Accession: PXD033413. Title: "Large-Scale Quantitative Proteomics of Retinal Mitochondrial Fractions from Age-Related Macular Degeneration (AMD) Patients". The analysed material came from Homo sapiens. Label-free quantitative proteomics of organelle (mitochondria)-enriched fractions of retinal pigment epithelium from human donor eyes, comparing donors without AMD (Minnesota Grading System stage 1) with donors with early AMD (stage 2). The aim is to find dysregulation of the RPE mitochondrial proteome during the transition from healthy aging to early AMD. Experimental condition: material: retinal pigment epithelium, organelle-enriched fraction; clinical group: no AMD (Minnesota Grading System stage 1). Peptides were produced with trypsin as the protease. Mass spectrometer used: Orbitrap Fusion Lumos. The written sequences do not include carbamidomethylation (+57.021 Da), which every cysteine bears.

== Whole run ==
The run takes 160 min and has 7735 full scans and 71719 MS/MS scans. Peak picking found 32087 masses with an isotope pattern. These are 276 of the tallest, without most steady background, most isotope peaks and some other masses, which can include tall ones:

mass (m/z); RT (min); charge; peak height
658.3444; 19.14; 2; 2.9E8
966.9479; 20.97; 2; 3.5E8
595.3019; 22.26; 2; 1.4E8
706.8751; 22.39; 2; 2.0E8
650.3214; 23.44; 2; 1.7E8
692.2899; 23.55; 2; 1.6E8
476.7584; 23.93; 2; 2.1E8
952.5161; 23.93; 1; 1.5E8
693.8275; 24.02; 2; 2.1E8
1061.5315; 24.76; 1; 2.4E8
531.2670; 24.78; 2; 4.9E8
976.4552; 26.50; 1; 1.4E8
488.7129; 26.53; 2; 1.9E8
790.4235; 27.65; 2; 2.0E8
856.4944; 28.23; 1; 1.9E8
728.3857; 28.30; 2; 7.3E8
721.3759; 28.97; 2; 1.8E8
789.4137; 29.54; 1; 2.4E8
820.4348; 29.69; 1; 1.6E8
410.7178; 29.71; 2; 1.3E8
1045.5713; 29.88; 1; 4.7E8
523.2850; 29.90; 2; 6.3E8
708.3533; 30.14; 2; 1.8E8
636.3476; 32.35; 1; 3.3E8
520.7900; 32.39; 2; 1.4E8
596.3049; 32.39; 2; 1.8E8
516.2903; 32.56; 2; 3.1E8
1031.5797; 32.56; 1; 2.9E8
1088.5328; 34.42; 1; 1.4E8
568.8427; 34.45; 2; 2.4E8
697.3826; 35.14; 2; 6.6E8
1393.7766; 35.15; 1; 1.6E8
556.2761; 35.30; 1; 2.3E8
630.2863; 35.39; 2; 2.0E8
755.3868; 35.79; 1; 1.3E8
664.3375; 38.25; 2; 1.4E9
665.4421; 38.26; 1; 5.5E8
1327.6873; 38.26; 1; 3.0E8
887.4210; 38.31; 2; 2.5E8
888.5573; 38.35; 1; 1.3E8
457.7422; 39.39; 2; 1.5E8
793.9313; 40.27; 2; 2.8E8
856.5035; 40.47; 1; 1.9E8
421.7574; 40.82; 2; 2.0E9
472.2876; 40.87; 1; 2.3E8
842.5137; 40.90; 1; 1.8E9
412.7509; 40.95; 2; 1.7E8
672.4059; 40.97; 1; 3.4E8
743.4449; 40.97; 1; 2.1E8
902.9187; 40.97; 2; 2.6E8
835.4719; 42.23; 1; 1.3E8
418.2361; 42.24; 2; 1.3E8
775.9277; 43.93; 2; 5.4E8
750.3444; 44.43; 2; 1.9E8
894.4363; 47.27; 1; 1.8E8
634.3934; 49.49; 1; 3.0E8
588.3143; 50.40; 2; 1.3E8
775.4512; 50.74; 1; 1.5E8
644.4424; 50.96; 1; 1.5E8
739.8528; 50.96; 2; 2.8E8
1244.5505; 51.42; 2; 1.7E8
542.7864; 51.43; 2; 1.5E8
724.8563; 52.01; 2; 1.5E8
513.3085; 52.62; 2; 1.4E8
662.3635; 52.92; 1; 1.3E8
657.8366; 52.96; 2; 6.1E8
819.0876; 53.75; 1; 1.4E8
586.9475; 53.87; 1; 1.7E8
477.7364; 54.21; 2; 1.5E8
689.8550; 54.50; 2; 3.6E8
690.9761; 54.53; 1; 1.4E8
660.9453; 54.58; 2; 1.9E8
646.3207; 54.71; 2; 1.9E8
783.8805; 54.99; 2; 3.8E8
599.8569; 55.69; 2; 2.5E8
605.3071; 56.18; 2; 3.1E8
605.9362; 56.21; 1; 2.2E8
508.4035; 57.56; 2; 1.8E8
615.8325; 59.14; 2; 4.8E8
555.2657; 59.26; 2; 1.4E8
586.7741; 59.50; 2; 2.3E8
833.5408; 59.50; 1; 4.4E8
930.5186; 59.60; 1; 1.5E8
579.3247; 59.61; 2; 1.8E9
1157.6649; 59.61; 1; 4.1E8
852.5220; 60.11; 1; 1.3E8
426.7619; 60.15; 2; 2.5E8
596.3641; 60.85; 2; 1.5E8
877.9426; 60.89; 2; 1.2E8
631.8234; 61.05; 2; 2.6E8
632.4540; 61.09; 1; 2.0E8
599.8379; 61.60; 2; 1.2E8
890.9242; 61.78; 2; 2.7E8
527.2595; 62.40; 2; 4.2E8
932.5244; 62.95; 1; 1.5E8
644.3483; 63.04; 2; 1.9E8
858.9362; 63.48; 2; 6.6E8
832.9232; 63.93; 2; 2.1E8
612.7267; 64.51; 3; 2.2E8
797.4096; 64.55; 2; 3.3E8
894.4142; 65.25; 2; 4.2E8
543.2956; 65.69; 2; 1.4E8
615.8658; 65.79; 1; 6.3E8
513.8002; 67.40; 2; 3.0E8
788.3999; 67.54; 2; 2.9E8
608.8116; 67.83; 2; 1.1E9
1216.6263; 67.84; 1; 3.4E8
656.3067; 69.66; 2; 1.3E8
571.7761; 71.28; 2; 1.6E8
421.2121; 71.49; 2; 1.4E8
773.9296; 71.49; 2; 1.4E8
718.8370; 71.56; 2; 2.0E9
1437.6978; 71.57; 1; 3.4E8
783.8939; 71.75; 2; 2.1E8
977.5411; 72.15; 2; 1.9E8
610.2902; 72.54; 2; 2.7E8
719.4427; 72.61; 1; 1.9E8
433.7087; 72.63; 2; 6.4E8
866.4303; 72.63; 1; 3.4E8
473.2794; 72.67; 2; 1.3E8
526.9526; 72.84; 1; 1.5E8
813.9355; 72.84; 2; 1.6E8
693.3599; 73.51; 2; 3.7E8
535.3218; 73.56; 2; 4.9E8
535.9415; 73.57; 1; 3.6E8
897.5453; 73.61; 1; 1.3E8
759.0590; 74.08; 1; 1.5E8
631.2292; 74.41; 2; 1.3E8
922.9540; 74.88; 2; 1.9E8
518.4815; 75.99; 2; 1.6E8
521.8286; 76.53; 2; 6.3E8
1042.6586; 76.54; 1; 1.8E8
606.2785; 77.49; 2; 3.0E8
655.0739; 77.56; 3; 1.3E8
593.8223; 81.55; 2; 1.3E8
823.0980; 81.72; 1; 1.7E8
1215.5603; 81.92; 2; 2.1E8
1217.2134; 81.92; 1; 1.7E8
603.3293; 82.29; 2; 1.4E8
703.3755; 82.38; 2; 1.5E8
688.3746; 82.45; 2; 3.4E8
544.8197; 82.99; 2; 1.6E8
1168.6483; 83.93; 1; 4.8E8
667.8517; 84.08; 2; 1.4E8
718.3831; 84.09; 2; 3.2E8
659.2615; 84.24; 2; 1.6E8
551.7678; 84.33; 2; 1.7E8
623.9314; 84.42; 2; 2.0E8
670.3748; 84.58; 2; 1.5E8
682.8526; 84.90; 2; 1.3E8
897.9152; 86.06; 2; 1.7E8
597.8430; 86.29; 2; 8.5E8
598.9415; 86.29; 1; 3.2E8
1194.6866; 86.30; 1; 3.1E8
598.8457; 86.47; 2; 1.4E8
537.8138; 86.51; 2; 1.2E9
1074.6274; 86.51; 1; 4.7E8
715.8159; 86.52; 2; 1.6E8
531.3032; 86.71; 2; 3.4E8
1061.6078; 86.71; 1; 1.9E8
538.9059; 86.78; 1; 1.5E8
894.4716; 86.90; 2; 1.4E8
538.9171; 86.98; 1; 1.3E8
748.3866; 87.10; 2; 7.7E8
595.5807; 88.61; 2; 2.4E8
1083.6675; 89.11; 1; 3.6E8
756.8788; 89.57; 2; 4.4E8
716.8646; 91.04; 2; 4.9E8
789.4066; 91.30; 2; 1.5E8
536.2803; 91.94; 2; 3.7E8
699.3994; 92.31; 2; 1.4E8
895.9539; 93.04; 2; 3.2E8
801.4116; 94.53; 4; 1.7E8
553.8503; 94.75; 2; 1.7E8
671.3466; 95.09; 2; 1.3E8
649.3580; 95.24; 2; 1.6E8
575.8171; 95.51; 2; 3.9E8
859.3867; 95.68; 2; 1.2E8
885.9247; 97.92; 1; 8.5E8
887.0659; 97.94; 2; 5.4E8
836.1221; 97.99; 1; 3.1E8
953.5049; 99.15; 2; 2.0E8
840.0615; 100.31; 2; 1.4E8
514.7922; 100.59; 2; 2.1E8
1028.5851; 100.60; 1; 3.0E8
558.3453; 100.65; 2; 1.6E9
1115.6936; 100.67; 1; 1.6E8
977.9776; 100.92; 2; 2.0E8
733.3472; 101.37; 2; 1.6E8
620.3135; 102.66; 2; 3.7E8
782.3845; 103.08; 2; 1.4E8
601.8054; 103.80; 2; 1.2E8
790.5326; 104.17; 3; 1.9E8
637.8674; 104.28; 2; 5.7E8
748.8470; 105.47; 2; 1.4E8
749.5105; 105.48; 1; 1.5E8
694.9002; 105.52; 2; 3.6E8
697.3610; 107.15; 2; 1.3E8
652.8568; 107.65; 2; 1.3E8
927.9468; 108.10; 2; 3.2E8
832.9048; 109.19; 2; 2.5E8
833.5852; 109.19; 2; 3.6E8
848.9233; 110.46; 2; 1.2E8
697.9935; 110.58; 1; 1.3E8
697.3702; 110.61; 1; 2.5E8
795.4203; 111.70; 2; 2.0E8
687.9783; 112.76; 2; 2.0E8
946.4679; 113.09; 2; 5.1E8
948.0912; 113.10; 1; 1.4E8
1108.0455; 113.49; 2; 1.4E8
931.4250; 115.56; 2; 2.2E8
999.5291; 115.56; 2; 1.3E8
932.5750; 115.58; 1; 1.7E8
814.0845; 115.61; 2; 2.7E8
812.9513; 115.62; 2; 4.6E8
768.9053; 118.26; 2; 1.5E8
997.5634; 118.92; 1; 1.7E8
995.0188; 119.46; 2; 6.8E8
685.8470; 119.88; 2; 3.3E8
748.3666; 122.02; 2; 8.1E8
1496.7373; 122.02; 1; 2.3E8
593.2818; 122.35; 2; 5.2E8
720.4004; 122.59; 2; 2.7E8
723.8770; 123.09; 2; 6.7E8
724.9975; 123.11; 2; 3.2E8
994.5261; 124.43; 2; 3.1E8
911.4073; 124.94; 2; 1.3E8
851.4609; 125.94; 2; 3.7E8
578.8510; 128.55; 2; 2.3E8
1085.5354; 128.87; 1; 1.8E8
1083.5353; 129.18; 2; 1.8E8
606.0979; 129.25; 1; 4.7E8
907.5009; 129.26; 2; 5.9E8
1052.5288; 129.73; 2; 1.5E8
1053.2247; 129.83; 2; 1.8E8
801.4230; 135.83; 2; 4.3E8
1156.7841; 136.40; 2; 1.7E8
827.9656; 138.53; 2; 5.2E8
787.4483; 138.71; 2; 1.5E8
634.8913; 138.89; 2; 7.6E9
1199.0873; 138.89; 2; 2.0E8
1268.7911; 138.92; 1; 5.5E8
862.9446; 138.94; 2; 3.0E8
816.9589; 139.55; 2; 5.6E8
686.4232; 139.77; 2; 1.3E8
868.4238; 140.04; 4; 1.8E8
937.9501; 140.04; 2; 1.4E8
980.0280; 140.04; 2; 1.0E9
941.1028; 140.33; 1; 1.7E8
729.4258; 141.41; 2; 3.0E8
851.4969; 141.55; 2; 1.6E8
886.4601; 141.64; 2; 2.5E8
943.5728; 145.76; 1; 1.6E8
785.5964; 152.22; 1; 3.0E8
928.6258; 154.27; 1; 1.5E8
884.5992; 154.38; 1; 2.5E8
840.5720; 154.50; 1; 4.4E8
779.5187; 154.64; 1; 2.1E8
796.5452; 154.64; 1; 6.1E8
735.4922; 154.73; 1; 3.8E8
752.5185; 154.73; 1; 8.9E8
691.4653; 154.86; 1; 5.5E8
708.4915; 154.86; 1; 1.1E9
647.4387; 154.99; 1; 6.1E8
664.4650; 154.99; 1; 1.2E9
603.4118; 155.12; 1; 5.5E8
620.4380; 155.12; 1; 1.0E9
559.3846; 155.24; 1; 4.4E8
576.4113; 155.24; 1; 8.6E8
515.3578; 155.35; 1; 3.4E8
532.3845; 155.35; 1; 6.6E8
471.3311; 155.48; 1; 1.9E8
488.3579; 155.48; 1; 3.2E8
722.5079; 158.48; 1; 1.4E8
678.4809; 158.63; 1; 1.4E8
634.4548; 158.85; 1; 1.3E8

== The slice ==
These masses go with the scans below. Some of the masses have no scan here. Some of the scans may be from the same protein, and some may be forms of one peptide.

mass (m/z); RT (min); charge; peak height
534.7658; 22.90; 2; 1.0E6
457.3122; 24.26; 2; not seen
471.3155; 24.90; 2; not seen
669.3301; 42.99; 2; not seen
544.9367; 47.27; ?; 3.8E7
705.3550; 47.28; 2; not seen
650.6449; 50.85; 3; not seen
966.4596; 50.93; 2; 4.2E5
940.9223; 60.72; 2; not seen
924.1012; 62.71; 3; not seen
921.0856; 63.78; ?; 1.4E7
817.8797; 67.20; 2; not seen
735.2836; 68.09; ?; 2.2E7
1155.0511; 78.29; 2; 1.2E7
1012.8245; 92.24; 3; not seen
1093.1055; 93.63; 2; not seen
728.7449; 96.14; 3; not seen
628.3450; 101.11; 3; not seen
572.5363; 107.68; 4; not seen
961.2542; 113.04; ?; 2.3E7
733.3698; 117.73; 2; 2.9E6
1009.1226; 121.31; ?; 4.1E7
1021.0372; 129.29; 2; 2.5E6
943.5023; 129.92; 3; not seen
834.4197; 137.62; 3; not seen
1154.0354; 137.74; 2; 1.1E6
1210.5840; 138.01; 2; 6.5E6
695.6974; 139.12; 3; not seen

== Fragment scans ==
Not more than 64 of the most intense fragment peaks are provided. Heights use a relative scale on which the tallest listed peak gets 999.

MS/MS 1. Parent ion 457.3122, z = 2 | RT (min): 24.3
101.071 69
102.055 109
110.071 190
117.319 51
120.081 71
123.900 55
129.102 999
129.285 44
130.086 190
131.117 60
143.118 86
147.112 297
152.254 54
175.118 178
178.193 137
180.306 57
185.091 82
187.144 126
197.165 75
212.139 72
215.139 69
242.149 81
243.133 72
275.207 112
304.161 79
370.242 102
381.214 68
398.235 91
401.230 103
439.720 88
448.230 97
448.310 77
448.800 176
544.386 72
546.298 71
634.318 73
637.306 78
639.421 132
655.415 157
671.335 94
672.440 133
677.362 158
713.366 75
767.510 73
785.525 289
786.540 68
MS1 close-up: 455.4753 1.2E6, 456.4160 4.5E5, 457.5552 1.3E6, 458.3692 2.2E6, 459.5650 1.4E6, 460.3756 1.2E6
Leading candidate: KLQIGVKK
Chance of being right: 99%
Competing matches: none in contention
Protein: Peptidyl-prolyl cis-trans isomerase FKBP2 (FKBP2, P26885)
Peak identities: 101.07 -> immonium Q, 129.10 -> y1-H2O, 130.09 -> y1-NH3, 147.11 -> y1, 275.21 -> y2, 370.24 -> b3, 448.31 -> parent-H2O^2+, 448.80 -> parent-NH3^2+, 544.39 -> y5, 639.42 -> b6, 655.42 -> y6-NH3, 672.44 -> y6, 767.51 -> b7, 785.53 -> y7

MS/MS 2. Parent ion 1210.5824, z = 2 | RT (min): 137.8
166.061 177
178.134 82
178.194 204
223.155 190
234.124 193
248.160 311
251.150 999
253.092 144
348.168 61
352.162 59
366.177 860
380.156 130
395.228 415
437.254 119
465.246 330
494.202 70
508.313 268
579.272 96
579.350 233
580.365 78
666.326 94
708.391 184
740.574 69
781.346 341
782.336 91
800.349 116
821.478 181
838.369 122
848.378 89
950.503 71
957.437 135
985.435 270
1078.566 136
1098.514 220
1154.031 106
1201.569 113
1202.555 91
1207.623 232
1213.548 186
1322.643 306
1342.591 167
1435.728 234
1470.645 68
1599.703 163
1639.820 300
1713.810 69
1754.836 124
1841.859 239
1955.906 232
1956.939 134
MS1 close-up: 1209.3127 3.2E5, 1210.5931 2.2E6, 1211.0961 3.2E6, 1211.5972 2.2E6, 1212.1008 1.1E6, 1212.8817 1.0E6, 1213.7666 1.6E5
Leading candidate: LHDVNSDGFLDEQELEALFTK
Chance of being right: 99%
Competing matches: none in contention
Protein: Nucleobindin-2 (NUCB2, P80303)
Peak identities: 223.16 -> a2, 248.16 -> y2, 251.15 -> b2, 253.09 -> int HD, 348.17 -> b3-H2O, 352.16 -> int HDV, 366.18 -> b3, 395.23 -> y3, 465.25 -> b4, 508.31 -> y4, 579.35 -> y5, 666.33 -> b6, 708.39 -> y6, 781.35 -> b7, 800.35 -> b14^2+, 821.48 -> y7, 838.37 -> b8, 848.38 -> b15-NH3^2+, 957.44 -> a9, 985.44 -> b9, 1098.51 -> b10, 1154.03 -> y20^2+, 1201.57 -> parent-H2O^2+, 1207.62 -> y10, 1213.55 -> b11, 1322.64 -> y11, 1342.59 -> b12, 1435.73 -> y12, 1470.65 -> b13, 1599.70 -> b14, 1639.82 -> y14, 1754.84 -> y15, 1955.91 -> y17

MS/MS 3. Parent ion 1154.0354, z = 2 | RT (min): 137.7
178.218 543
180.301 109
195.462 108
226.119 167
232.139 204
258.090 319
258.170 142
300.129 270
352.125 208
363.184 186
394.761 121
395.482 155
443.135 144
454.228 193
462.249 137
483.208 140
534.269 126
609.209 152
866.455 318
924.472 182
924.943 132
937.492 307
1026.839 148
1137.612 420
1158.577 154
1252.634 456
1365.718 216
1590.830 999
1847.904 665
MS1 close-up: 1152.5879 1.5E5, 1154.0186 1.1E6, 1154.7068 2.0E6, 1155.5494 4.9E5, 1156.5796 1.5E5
Leading candidate: NGAGCPCPQLDSLAGSFLVMGR
Chance of being right: 99%
Competing matches: none in contention
Protein: Secreted frizzled-related protein 5 (SFRP5, Q5T4F7)
Peak identities: 226.12 -> int PQ, 232.14 -> y2, 258.09 -> int CP, 300.13 -> b4, 363.18 -> y3, 443.14 -> b5-NH3, 454.23 -> int PQLD, 462.25 -> y4, 866.46 -> y8, 937.49 -> y9, 1137.61 -> y11, 1252.63 -> y12, 1365.72 -> y13, 1590.83 -> y15, 1847.90 -> y17

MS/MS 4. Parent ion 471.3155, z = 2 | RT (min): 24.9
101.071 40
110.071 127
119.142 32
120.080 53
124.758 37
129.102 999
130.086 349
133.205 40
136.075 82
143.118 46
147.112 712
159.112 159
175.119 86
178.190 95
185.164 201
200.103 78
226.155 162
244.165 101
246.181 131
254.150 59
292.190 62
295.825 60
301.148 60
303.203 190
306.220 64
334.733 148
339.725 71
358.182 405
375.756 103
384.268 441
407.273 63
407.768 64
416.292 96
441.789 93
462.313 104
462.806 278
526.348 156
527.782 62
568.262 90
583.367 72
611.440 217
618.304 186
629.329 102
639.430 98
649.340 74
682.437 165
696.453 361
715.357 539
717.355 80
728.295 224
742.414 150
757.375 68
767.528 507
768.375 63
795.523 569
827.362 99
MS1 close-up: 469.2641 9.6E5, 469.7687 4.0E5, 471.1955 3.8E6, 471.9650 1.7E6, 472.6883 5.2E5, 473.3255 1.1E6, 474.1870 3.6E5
Leading candidate: RKLQIGVK
Chance of being right: 95%
Competing matches: none in contention
Protein: Peptidyl-prolyl cis-trans isomerase FKBP2 (FKBP2, P26885)
Peak identities: 101.07 -> immonium Q, 129.10 -> y1-H2O, 130.09 -> y1-NH3, 147.11 -> y1, 246.18 -> y2, 303.20 -> y3, 339.73 -> b6-H2O^2+, 416.29 -> y4, 462.31 -> parent-H2O^2+, 462.81 -> parent-NH3^2+, 526.35 -> b4, 611.44 -> a5, 639.43 -> b5, 696.45 -> b6, 767.53 -> a7, 795.52 -> b7

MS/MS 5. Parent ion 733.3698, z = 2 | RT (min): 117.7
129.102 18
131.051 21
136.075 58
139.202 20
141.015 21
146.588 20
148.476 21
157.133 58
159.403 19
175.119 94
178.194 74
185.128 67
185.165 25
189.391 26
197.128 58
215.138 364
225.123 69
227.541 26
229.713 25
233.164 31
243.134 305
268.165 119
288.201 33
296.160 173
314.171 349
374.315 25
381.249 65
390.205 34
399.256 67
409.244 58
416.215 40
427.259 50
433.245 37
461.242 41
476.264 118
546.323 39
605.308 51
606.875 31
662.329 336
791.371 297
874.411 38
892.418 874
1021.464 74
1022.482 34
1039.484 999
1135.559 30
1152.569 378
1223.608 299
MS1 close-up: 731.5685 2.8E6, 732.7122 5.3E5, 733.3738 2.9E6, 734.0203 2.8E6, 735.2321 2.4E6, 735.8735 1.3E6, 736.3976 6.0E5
Leading candidate: ELALFTEGEGMLR
Chance of being right: 99%
Competing matches: none in contention
Protein: Peroxisomal acyl-coenzyme A oxidase 3 (ACOX3, O15254)
Peak identities: 157.13 -> int LA-CO, 175.12 -> y1, 185.13 -> int LA, 215.14 -> a2, 225.12 -> b2-H2O, 243.13 -> b2, 288.20 -> y2, 296.16 -> b3-H2O, 314.17 -> b3, 399.26 -> a4, 409.24 -> b4-H2O, 427.26 -> b4, 433.25 -> int ALFT, 476.26 -> y4, 605.31 -> y5, 662.33 -> y6, 791.37 -> y7, 874.41 -> y8-H2O, 892.42 -> y8, 1039.48 -> y9, 1152.57 -> y10, 1223.61 -> y11

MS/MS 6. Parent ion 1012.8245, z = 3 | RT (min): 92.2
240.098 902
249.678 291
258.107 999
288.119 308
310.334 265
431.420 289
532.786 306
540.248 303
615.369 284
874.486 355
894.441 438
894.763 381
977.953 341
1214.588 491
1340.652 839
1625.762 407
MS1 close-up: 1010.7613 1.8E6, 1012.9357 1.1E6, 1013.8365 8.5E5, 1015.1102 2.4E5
Leading candidate: EQVPSLGSNVACGLAYTDYHKAAMGLGAR
Chance of being right: 60%
Competing matches: other 40%
Protein: 2-hydroxyacyl-CoA lyase 2 (ILVBL, A1L0T0), if the peptide is right
Peak identities: 240.10 -> b2-H2O, 258.11 -> b2, 874.49 -> y9, 894.44 -> b9-H2O, 977.95 -> y18^2+, 1340.65 -> y26^2+

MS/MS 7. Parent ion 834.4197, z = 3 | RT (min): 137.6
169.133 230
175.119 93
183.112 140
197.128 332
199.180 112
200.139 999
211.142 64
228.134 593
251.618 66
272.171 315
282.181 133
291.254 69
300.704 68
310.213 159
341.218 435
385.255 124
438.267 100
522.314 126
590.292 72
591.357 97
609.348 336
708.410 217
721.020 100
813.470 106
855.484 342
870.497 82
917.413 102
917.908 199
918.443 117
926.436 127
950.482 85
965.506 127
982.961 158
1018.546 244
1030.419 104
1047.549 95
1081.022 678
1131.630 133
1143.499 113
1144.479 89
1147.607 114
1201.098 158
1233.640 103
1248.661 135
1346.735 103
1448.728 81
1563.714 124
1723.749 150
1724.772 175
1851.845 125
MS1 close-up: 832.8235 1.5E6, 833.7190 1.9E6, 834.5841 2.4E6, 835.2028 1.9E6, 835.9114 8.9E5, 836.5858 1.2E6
Leading candidate: NLIPVIQCDDSDLYFVSHLPR
Chance of being right: 99%
Competing matches: none in contention
Protein: Inositol 1,4,5-trisphosphate receptor-interacting protein (ITPRIP, Q8IWB1)
Peak identities: 169.13 -> int PV-CO, 175.12 -> y1, 197.13 -> int PV, 200.14 -> a2, 211.14 -> int IP, 228.13 -> b2, 272.17 -> y2, 310.21 -> int IPV, 341.22 -> b3, 385.26 -> y3, 438.27 -> b4, 522.31 -> y4, 609.35 -> y5, 708.41 -> y6, 721.02 -> y18^3+, 855.48 -> y7, 917.41 -> y15-H2O^2+, 917.91 -> y15-NH3^2+, 982.96 -> y16^2+, 1018.55 -> y8, 1081.02 -> y18^2+, 1131.63 -> y9, 1448.73 -> y12, 1851.85 -> y15

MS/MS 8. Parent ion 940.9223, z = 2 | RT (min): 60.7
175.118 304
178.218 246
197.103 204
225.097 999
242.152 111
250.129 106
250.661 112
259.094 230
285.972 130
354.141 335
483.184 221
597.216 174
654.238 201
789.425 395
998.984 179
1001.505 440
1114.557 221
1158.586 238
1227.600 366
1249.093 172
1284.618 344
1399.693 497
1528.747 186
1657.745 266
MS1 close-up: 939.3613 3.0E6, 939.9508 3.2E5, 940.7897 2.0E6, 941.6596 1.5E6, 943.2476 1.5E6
Leading candidate: SHEENGPEPDWVLSER
Chance of being right: 99%
Competing matches: none in contention
Protein: Reticulocalbin-1 (RCN1, Q15293)
Peak identities: 175.12 -> y1, 197.10 -> a2, 225.10 -> b2, 259.09 -> int EE, 354.14 -> b3, 483.18 -> b4, 789.43 -> y6, 1001.51 -> y8, 1227.60 -> y10, 1284.62 -> y11

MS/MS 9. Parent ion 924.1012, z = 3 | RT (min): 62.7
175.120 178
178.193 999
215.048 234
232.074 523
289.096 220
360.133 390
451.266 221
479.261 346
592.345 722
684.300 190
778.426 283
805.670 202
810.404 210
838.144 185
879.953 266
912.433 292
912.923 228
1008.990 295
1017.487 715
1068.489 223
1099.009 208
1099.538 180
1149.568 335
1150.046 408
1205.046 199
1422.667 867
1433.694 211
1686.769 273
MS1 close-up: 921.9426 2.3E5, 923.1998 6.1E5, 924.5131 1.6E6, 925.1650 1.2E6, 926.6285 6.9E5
Leading candidate: ACQLTYPLHTYPKEEELYACQR
Chance of being right: 99%
Competing matches: none in contention
Protein: Transmembrane protein 59 (TMEM59, Q9BXS4)
Peak identities: 175.12 -> y1, 232.07 -> b2, 289.10 -> int CQ, 360.13 -> b3, 810.40 -> y6, 912.43 -> y14^2+, 1008.99 -> y16-NH3^2+, 1017.49 -> y16^2+, 1068.49 -> y8, 1099.01 -> y17^2+, 1149.57 -> y18^2+, 1422.67 -> y11, 1686.77 -> y13

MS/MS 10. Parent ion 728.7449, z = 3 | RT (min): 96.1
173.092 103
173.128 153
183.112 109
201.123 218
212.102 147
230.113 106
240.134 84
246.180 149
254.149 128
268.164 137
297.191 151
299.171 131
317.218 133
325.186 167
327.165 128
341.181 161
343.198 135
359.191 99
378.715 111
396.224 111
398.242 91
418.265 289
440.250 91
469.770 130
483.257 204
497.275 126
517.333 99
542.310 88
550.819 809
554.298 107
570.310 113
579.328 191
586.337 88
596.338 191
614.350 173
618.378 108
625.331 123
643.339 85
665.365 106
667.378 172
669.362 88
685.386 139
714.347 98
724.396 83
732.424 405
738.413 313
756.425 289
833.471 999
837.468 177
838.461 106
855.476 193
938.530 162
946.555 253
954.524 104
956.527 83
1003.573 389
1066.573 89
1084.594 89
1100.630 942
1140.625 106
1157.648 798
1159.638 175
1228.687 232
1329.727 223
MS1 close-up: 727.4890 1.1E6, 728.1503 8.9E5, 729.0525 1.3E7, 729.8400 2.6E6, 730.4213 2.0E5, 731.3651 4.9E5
Leading candidate: LSGTVGVAAVTAGPGLTNTVTAVK
Chance of being right: 99%
Competing matches: none in contention
Protein: 2-hydroxyacyl-CoA lyase 2 (ILVBL, A1L0T0)
Peak identities: 173.09 -> int TA, 173.13 -> a2, 183.11 -> b2-H2O, 201.12 -> b2, 212.10 -> int GPG, 230.11 -> int TAG, 240.13 -> b3-H2O, 246.18 -> y2, 268.16 -> int PGL, 299.17 -> int GVAA, 317.22 -> y3, 325.19 -> int GPGL, 327.17 -> int TAGP, 341.18 -> b4-H2O, 343.20 -> int AAVT, 359.19 -> b4, 418.27 -> y4, 440.25 -> b5-H2O, 483.26 -> int PGLTN, 497.28 -> b6-H2O, 517.33 -> y5, 542.31 -> y11-NH3^2+, 550.82 -> y11^2+, 579.33 -> y12^2+, 596.34 -> b7-H2O, 614.35 -> b7, 618.38 -> y6, 665.37 -> y14^2+, 667.38 -> b8-H2O, 685.39 -> b8, 732.42 -> y7, 738.41 -> b9-H2O, 756.43 -> b9, 833.47 -> y8, 855.48 -> y19-NH3^2+, 938.53 -> b11-H2O, 946.56 -> y9, 1003.57 -> y10, 1084.59 -> b13, 1100.63 -> y11, 1140.63 -> y12-NH3, 1157.65 -> y12, 1228.69 -> y13, 1329.73 -> y14

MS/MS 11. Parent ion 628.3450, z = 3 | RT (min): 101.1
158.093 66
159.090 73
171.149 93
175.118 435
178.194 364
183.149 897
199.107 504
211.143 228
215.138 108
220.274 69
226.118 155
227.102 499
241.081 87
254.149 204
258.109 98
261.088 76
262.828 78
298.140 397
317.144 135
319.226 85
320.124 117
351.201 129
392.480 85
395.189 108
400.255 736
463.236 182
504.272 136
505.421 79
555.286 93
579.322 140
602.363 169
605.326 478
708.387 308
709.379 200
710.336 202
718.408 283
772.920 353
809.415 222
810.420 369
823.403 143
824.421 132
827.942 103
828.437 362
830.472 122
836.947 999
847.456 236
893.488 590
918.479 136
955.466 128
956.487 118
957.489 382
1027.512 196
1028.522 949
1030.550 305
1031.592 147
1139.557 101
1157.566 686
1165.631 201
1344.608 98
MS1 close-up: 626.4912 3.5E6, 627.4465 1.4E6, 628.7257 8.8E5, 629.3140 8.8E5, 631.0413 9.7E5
Leading candidate: PIQEIRDLAEITTLDR
Chance of being right: 99%
Competing matches: none in contention
Protein: Endoplasmic reticulum resident protein 44 (ERP44, Q9BS26)
Peak identities: 158.09 -> y1-NH3, 175.12 -> y1, 183.15 -> a2, 211.14 -> b2, 215.14 -> int IT, 258.11 -> int QE, 351.20 -> y6-NH3^2+, 504.27 -> y4, 605.33 -> y5, 708.39 -> y12^2+, 718.41 -> y6, 772.92 -> y13^2+, 827.94 -> y14-H2O^2+, 828.44 -> y14-NH3^2+, 836.95 -> y14^2+, 847.46 -> y7, 893.49 -> y15^2+, 918.48 -> y8, 1031.59 -> y9, 1165.63 -> b10

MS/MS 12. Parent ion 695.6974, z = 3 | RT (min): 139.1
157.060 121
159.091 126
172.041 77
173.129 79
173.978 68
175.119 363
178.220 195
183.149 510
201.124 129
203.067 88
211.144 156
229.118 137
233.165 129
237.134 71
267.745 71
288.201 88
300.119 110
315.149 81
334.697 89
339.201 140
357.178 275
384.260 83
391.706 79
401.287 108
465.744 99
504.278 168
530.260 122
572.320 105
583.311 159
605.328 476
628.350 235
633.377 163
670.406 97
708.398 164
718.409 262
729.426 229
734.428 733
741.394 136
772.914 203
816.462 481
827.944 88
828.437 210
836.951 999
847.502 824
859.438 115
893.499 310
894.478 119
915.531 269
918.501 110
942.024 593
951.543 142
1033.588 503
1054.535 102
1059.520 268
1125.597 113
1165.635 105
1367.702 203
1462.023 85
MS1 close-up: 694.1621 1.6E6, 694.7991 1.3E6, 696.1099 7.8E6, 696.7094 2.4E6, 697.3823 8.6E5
Relative to scan 11, the neutral mass is about 202.06 Da heavier. Shared peaks include that scan's y1, y4, y5, y6, y12^2+, y13^2+, y14^2+ and y15^2+. Moved by the same mass: scan 11's b10 to 1367.70 (b12 here).
Leading candidate: SDPIQEIRDLAEITTLDR
Chance of being right: 99%
Competing matches: none in contention
Protein: Endoplasmic reticulum resident protein 44 (ERP44, Q9BS26)
Peak identities: 175.12 -> y1, 203.07 -> b2, 300.12 -> b3, 339.20 -> int PIQ, 504.28 -> y4, 605.33 -> y5, 628.35 -> y16^3+, 708.40 -> y12^2+, 718.41 -> y6, 772.91 -> y13^2+, 827.94 -> y14-H2O^2+, 828.44 -> y14-NH3^2+, 836.95 -> y14^2+, 893.50 -> y15^2+, 918.50 -> y8, 942.02 -> y16^2+, 1054.54 -> b9, 1367.70 -> b12
Probable co-eluting peptide: LDQWLTTMLLR [z=2] - 229.12 -> b2, 357.18 -> b3, 401.29 -> y3, 633.38 -> y5, 734.43 -> y6, 1033.59 -> y8

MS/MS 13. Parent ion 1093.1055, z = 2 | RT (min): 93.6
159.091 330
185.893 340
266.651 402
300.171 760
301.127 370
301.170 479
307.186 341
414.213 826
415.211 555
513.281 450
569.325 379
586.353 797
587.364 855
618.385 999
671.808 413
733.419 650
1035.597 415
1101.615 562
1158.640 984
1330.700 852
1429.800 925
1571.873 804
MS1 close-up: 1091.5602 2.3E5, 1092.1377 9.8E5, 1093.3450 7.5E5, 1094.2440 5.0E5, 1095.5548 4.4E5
Relative to scan 10, the neutral mass is about 0.98 Da heavier. The peaks in common include that scan's y6. Shifted by that mass: scan 10's y7 to 733.42, y11 to 1101.62, y12 to 1158.64.
Leading candidate: LSGTVGVAAVTAGPGLTN(deam)TVTAVK
Chance of being right: 90%
Competing matches: none in contention
Protein: 2-hydroxyacyl-CoA lyase 2 (ILVBL, A1L0T0)
Peak identities: 618.39 -> y6, 733.42 -> y7, 1101.62 -> y11, 1158.64 -> y12, 1429.80 -> y15, 1571.87 -> y17

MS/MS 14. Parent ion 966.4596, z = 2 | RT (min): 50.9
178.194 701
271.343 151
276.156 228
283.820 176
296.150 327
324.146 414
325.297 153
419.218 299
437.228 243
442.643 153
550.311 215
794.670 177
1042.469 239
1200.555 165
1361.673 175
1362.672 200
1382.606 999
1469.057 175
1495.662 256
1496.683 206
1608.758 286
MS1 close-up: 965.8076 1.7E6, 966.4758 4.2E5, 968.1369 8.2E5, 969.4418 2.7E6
Leading candidate: HWILPQDYD(-h2o)HAQAEAR
Chance of being right: 30%
Competing matches: other 70%
Protein: Reticulocalbin-1 (RCN1, Q15293), if the peptide is right
Peak identities: 296.15 -> a2, 324.15 -> b2, 419.22 -> b3-H2O, 437.23 -> b3, 550.31 -> b4, 1042.47 -> y9, 1382.61 -> y12, 1608.76 -> y14

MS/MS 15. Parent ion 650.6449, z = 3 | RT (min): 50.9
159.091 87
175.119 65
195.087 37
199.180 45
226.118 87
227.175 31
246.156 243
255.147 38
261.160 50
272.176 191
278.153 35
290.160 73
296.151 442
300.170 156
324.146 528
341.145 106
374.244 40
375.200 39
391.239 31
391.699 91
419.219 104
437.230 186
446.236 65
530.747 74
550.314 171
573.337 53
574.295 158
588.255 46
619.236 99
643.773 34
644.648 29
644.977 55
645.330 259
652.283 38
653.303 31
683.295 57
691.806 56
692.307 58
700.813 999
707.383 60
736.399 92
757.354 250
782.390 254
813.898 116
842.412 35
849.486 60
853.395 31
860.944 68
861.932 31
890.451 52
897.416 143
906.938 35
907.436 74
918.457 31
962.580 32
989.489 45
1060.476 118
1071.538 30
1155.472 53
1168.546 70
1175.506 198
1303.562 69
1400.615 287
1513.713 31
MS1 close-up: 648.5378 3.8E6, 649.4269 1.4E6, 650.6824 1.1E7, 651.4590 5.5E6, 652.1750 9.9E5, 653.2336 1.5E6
Leading candidate: HWILPQDYDHAQAEAR
Chance of being right: 99%
Competing matches: none in contention
Protein: Reticulocalbin-1 (RCN1, Q15293)
Peak identities: 159.09 -> immonium W, 175.12 -> y1, 199.18 -> int IL-CO, 226.12 -> int PQ, 227.18 -> int IL, 246.16 -> y2, 272.18 -> int WI-CO, 296.15 -> a2, 300.17 -> int WI, 324.15 -> b2, 341.15 -> int PQD, 375.20 -> y3, 391.70 -> y7^2+, 419.22 -> b3-H2O, 437.23 -> b3, 446.24 -> y4, 530.75 -> y9^2+, 550.31 -> b4, 574.30 -> y5, 588.26 -> y10^2+, 619.24 -> int PQDYD, 643.77 -> y11-NH3^2+, 644.65 -> parent-H2O^3+, 644.98 -> parent-NH3^3+, 645.33 -> y6, 652.28 -> y11^2+, 653.30 -> b10^2+, 691.81 -> y12-H2O^2+, 692.31 -> y12-H2O^2+ M+1, 700.81 -> y12^2+, 757.35 -> y13^2+, 782.39 -> y7, 813.90 -> y14^2+, 890.45 -> b7, 897.42 -> y8, 906.94 -> y15^2+, 907.44 -> y15^2+ M+1, 1060.48 -> y9, 1168.55 -> b9, 1175.51 -> y10, 1303.56 -> y11, 1400.62 -> y12, 1513.71 -> y13

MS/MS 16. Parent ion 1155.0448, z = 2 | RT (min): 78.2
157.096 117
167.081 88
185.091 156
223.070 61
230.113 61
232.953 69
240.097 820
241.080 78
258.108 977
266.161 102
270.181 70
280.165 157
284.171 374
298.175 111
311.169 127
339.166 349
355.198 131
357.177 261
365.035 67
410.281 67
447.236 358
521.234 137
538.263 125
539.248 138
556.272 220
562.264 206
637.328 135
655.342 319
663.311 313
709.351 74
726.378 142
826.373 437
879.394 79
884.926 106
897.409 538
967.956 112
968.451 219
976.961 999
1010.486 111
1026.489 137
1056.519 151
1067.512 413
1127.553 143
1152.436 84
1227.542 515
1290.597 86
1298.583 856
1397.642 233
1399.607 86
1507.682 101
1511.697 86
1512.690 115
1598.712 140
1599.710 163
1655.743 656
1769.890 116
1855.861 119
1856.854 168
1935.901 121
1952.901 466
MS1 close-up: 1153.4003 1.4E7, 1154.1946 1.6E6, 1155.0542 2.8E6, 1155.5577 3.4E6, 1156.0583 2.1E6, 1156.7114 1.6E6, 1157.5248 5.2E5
Leading candidate: EQVPSLGSNVACGLAYTDYHK
Chance of being right: 99%
Competing matches: none in contention
Protein: 2-hydroxyacyl-CoA lyase 2 (ILVBL, A1L0T0)
Peak identities: 157.10 -> int PS-CO, 167.08 -> int PS-H2O, 185.09 -> int PS, 230.11 -> a2, 240.10 -> b2-H2O, 241.08 -> b2-NH3, 258.11 -> b2, 266.16 -> y2-H2O, 280.17 -> int PSL-H2O, 284.17 -> y2, 298.18 -> int PSL, 339.17 -> b3-H2O, 355.20 -> int PSLG, 357.18 -> b3, 447.24 -> y3, 556.27 -> int PSLGSN, 562.26 -> y4, 637.33 -> b6-NH3, 663.31 -> y5, 826.37 -> y6, 879.39 -> y7-H2O, 884.93 -> y16^2+, 897.41 -> y7, 967.96 -> y18-H2O^2+, 968.45 -> y18-NH3^2+, 976.96 -> y18^2+, 1010.49 -> y8, 1026.49 -> y19^2+, 1067.51 -> y9, 1227.54 -> y10, 1298.58 -> y11, 1397.64 -> y12, 1511.70 -> y13, 1512.69 -> y13 M+1, 1598.71 -> y14, 1599.71 -> y14 M+1, 1655.74 -> y15, 1855.86 -> y17, 1856.85 -> y17 M+1, 1935.90 -> y18-NH3, 1952.90 -> y18

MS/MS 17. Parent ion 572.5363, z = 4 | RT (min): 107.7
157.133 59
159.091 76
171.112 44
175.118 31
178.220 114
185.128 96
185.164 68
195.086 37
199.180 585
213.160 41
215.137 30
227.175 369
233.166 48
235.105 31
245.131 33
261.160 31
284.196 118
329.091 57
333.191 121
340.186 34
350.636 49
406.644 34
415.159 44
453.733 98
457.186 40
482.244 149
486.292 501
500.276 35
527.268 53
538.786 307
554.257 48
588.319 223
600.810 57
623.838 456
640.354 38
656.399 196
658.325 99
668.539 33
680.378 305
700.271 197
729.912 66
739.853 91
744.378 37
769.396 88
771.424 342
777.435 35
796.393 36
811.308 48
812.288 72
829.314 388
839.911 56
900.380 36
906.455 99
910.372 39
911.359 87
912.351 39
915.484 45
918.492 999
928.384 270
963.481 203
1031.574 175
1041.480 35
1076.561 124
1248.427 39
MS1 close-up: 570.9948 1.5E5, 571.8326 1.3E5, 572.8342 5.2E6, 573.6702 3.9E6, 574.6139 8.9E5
Leading candidate: (pyro)-QGCKNEEVLAVLGHELGHWK
Chance of being right: 99%
Competing matches: none in contention
Protein: CAAX prenyl protease 1 homolog (ZMPSTE24, O75844)
Peak identities: 157.13 -> int LA-CO, 159.09 -> immonium W, 171.11 -> int AV, 185.13 -> int LA, 185.16 -> int VL-CO, 195.09 -> int GH, 213.16 -> int VL, 284.20 -> int VLA, 329.09 -> b3, 333.19 -> y2, 350.64 -> b6^2+, 406.64 -> b7-NH3^2+, 415.16 -> b7^2+, 453.73 -> y7^2+, 457.19 -> b4, 482.24 -> y8^2+, 527.27 -> y4, 538.79 -> y9^2+, 588.32 -> y10^2+, 623.84 -> y11^2+, 640.35 -> y5, 680.38 -> y12^2+, 700.27 -> b6, 729.91 -> y13^2+, 769.40 -> y6, 811.31 -> b7-H2O, 812.29 -> b7-NH3, 829.31 -> b7, 906.46 -> y7, 910.37 -> b8-H2O, 911.36 -> b8-NH3, 928.38 -> b8, 963.48 -> y8, 1041.48 -> b9, 1076.56 -> y9
Probable co-eluting peptide: ILFDGIPLEK [z=2] - 227.18 -> b2, 486.29 -> y4, 656.40 -> y6, 771.42 -> y7, 918.49 -> y8, 1031.57 -> y9

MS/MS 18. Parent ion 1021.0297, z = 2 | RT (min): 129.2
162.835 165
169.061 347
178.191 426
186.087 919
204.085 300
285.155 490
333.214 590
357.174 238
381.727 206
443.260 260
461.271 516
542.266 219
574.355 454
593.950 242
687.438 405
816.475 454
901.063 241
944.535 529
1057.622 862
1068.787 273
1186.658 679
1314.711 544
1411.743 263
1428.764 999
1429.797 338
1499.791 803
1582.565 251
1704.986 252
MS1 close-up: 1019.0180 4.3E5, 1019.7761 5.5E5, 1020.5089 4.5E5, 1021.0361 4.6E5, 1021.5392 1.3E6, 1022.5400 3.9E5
Leading candidate: GQVEQANQELQELIQSVK
Chance of being right: 99%
Competing matches: none in contention
Protein: Laminin subunit beta-2 (LAMB2, P55268)
Peak identities: 169.06 -> b2-NH3, 186.09 -> b2, 285.16 -> b3, 333.21 -> y3, 357.17 -> int QVE, 443.26 -> y4-H2O, 461.27 -> y4, 574.36 -> y5, 687.44 -> y6, 816.48 -> y7, 944.54 -> y8, 1057.62 -> y9, 1186.66 -> y10, 1314.71 -> y11, 1411.74 -> y12-NH3, 1428.76 -> y12, 1499.79 -> y13

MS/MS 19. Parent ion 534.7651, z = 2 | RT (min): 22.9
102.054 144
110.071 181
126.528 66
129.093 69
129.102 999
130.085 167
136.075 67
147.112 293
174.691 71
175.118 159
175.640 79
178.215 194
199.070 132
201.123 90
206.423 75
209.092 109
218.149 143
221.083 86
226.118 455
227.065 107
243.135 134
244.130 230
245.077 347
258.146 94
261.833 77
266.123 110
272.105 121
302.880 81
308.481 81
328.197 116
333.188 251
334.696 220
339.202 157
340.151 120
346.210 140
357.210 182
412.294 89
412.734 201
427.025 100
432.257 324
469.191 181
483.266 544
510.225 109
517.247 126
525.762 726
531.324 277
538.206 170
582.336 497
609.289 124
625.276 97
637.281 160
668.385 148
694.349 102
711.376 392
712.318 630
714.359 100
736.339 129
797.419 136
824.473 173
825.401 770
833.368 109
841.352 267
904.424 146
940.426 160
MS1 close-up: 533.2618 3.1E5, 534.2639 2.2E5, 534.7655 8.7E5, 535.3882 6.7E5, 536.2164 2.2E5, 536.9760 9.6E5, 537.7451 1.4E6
Leading candidate: EDLEVHQAK
Chance of being right: 90%
Competing matches: none in contention
Peak identities: 102.05 -> a1, 110.07 -> immonium H, 129.10 -> y1-H2O, 130.09 -> y1-NH3, 147.11 -> y1, 201.12 -> y2-NH3, 218.15 -> y2, 227.07 -> b2-H2O, 245.08 -> b2, 328.20 -> y3-H2O, 340.15 -> b3-H2O, 346.21 -> y3, 412.73 -> y7^2+, 469.19 -> b4-H2O, 483.27 -> y4, 525.76 -> parent-H2O^2+, 582.34 -> y5, 694.35 -> y6-NH3, 711.38 -> y6, 833.37 -> b7-H2O, 904.42 -> b8-H2O

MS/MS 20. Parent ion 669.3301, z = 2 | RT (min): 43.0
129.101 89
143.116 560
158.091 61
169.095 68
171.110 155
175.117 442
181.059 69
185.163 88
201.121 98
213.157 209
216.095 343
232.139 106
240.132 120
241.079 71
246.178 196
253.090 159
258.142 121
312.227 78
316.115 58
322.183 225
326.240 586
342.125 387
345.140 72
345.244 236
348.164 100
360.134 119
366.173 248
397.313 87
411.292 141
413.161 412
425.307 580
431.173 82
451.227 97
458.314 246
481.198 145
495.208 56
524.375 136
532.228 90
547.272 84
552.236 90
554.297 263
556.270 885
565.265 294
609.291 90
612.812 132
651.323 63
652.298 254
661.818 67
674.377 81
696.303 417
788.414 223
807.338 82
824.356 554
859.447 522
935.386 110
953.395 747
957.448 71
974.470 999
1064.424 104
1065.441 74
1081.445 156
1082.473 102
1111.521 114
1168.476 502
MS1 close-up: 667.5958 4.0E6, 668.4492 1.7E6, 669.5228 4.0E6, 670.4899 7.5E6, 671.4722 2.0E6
Leading candidate: unknown

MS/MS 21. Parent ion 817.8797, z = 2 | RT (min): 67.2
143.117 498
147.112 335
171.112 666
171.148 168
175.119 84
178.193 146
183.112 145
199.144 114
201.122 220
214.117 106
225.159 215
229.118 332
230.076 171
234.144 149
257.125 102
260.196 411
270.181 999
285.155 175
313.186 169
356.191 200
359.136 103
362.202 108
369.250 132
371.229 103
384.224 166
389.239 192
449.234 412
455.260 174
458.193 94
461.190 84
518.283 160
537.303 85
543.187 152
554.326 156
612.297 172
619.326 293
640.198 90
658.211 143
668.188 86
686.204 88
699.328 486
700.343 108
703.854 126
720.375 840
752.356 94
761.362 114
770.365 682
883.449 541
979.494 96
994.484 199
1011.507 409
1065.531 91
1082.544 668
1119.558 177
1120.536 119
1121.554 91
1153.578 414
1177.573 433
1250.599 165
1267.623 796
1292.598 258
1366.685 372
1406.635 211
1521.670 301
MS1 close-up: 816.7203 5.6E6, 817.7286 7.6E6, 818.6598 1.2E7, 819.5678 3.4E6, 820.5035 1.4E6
Leading candidate: IDNDGD(-h2o)GFVTTEELK
Chance of being right: 85%
Competing matches: other 15%
Protein: Reticulocalbin-1 (RCN1, Q15293)
Peak identities: 147.11 -> y1, 201.12 -> a2, 229.12 -> b2, 260.20 -> y2, 359.14 -> int GD(-h2o)GF, 371.23 -> y3-H2O, 389.24 -> y3, 458.19 -> b4, 461.19 -> int TTEE, 518.28 -> y4, 619.33 -> y5, 720.38 -> y6, 1177.57 -> y11, 1292.60 -> y12, 1406.64 -> y13, 1521.67 -> y14

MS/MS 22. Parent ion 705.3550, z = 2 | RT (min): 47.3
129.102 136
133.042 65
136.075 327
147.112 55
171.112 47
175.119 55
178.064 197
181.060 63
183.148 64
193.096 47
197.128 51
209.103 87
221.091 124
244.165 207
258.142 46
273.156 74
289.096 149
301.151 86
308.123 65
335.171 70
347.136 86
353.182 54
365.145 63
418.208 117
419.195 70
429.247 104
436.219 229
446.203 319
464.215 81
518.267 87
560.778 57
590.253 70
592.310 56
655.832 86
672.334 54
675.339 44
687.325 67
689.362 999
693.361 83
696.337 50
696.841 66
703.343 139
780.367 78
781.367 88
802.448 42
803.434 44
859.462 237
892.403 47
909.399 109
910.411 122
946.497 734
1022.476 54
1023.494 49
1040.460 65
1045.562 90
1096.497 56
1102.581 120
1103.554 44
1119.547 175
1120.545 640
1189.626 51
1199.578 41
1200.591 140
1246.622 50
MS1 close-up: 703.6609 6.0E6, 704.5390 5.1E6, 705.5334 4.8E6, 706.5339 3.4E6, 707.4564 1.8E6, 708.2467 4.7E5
Leading candidate: YGSGVSGIPYGQPK
Chance of being right: 99%
Competing matches: none in contention
Protein: Sialidase-1 (NEU1, Q99519)
Peak identities: 129.10 -> y1-H2O, 136.08 -> immonium Y, 147.11 -> y1, 171.11 -> int GI, 193.10 -> a2, 221.09 -> b2, 244.17 -> y2, 258.14 -> int SGI, 301.15 -> int GSGV, 308.12 -> b3, 347.14 -> b4-H2O, 365.15 -> b4, 429.25 -> y4, 436.22 -> a5, 446.20 -> b5-H2O, 464.22 -> b5, 590.25 -> b7-H2O, 592.31 -> y5, 672.33 -> y6-NH3, 689.36 -> y6, 696.84 -> parent-NH3^2+, 703.34 -> b8-H2O, 802.45 -> y7, 859.46 -> y8, 946.50 -> y9, 1045.56 -> y10, 1102.58 -> y11, 1189.63 -> y12, 1246.62 -> y13
Probable co-eluting peptide: CQPIEFDATGNR [z=2] - 175.12 -> y1, 289.10 -> b2, 518.27 -> y5, 780.37 -> y7, 909.40 -> y8, 1119.55 -> y10

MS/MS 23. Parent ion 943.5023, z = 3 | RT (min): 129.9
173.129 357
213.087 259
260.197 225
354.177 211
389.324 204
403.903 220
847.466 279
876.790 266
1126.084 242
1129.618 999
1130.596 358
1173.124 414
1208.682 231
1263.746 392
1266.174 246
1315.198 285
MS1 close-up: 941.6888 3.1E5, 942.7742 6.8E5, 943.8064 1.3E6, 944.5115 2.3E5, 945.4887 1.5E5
Leading candidate: LSPDASPQQLVSTFRLPSGVGATCVLK
Chance of being right: 60%
Competing matches: other 40%
Protein: ATP-binding cassette sub-family A member 2 (ABCA2, Q9BZC7), if the peptide is right
Peak identities: 173.13 -> a2, 213.09 -> int PD, 260.20 -> y2, 354.18 -> int PQQ, 847.47 -> y8, 1129.62 -> y21^2+, 1173.12 -> y22^2+, 1266.17 -> y24^2+

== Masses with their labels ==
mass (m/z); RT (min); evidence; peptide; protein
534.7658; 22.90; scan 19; EDLEVHQAK; -
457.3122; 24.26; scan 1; KLQIGVKK; FKBP2
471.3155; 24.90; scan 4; RKLQIGVK; FKBP2
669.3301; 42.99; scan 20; unknown; -
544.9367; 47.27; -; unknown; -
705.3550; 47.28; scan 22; YGSGVSGIPYGQPK; NEU1
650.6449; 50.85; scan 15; HWILPQDYDHAQAEAR; RCN1
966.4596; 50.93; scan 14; HWILPQDYD(-h2o)HAQAEAR (only a guess); RCN1, if the peptide is right
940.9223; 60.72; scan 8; SHEENGPEPDWVLSER; RCN1
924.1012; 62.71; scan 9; ACQLTYPLHTYPKEEELYACQR; TMEM59
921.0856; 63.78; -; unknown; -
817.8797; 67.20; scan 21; IDNDGD(-h2o)GFVTTEELK; RCN1
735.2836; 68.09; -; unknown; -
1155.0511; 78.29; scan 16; EQVPSLGSNVACGLAYTDYHK; ILVBL
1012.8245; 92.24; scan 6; EQVPSLGSNVACGLAYTDYHKAAMGLGAR (uncertain); ILVBL, if the peptide is right
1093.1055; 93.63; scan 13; LSGTVGVAAVTAGPGLTN(deam)TVTAVK; ILVBL
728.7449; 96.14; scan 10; LSGTVGVAAVTAGPGLTNTVTAVK; ILVBL
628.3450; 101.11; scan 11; PIQEIRDLAEITTLDR; ERP44
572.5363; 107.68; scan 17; (pyro)-QGCKNEEVLAVLGHELGHWK; ZMPSTE24
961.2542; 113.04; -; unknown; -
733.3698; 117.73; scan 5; ELALFTEGEGMLR; ACOX3
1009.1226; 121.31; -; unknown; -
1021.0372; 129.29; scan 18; GQVEQANQELQELIQSVK; LAMB2
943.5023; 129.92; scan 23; LSPDASPQQLVSTFRLPSGVGATCVLK (uncertain); ABCA2, if the peptide is right
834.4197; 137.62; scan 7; NLIPVIQCDDSDLYFVSHLPR; ITPRIP
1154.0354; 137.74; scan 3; NGAGCPCPQLDSLAGSFLVMGR; SFRP5
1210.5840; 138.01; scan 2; LHDVNSDGFLDEQELEALFTK; NUCB2
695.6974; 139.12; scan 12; SDPIQEIRDLAEITTLDR; ERP44

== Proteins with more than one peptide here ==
- Scans 1 and 4: 2 peptides of Peptidyl-prolyl cis-trans isomerase FKBP2 (FKBP2, P26885). These scans cover residues 29-37 of its 142 residues.
- Scans 8, 15 and 21: 3 peptides of Reticulocalbin-1 (RCN1, Q15293). These scans cover residues 91-105, 234-249 and 271-286 of its 331 residues. Scan 14 may belong here too.
- Scans 10, 13 and 16: 2 peptides of 2-hydroxyacyl-CoA lyase 2 (ILVBL, A1L0T0). These scans cover residues 111-134 and 557-577 of its 632 residues. Scan 6 may belong here too.
- Scans 11 and 12: 2 peptides of Endoplasmic reticulum resident protein 44 (ERP44, Q9BS26). These scans cover residues 141-158 of its 406 residues.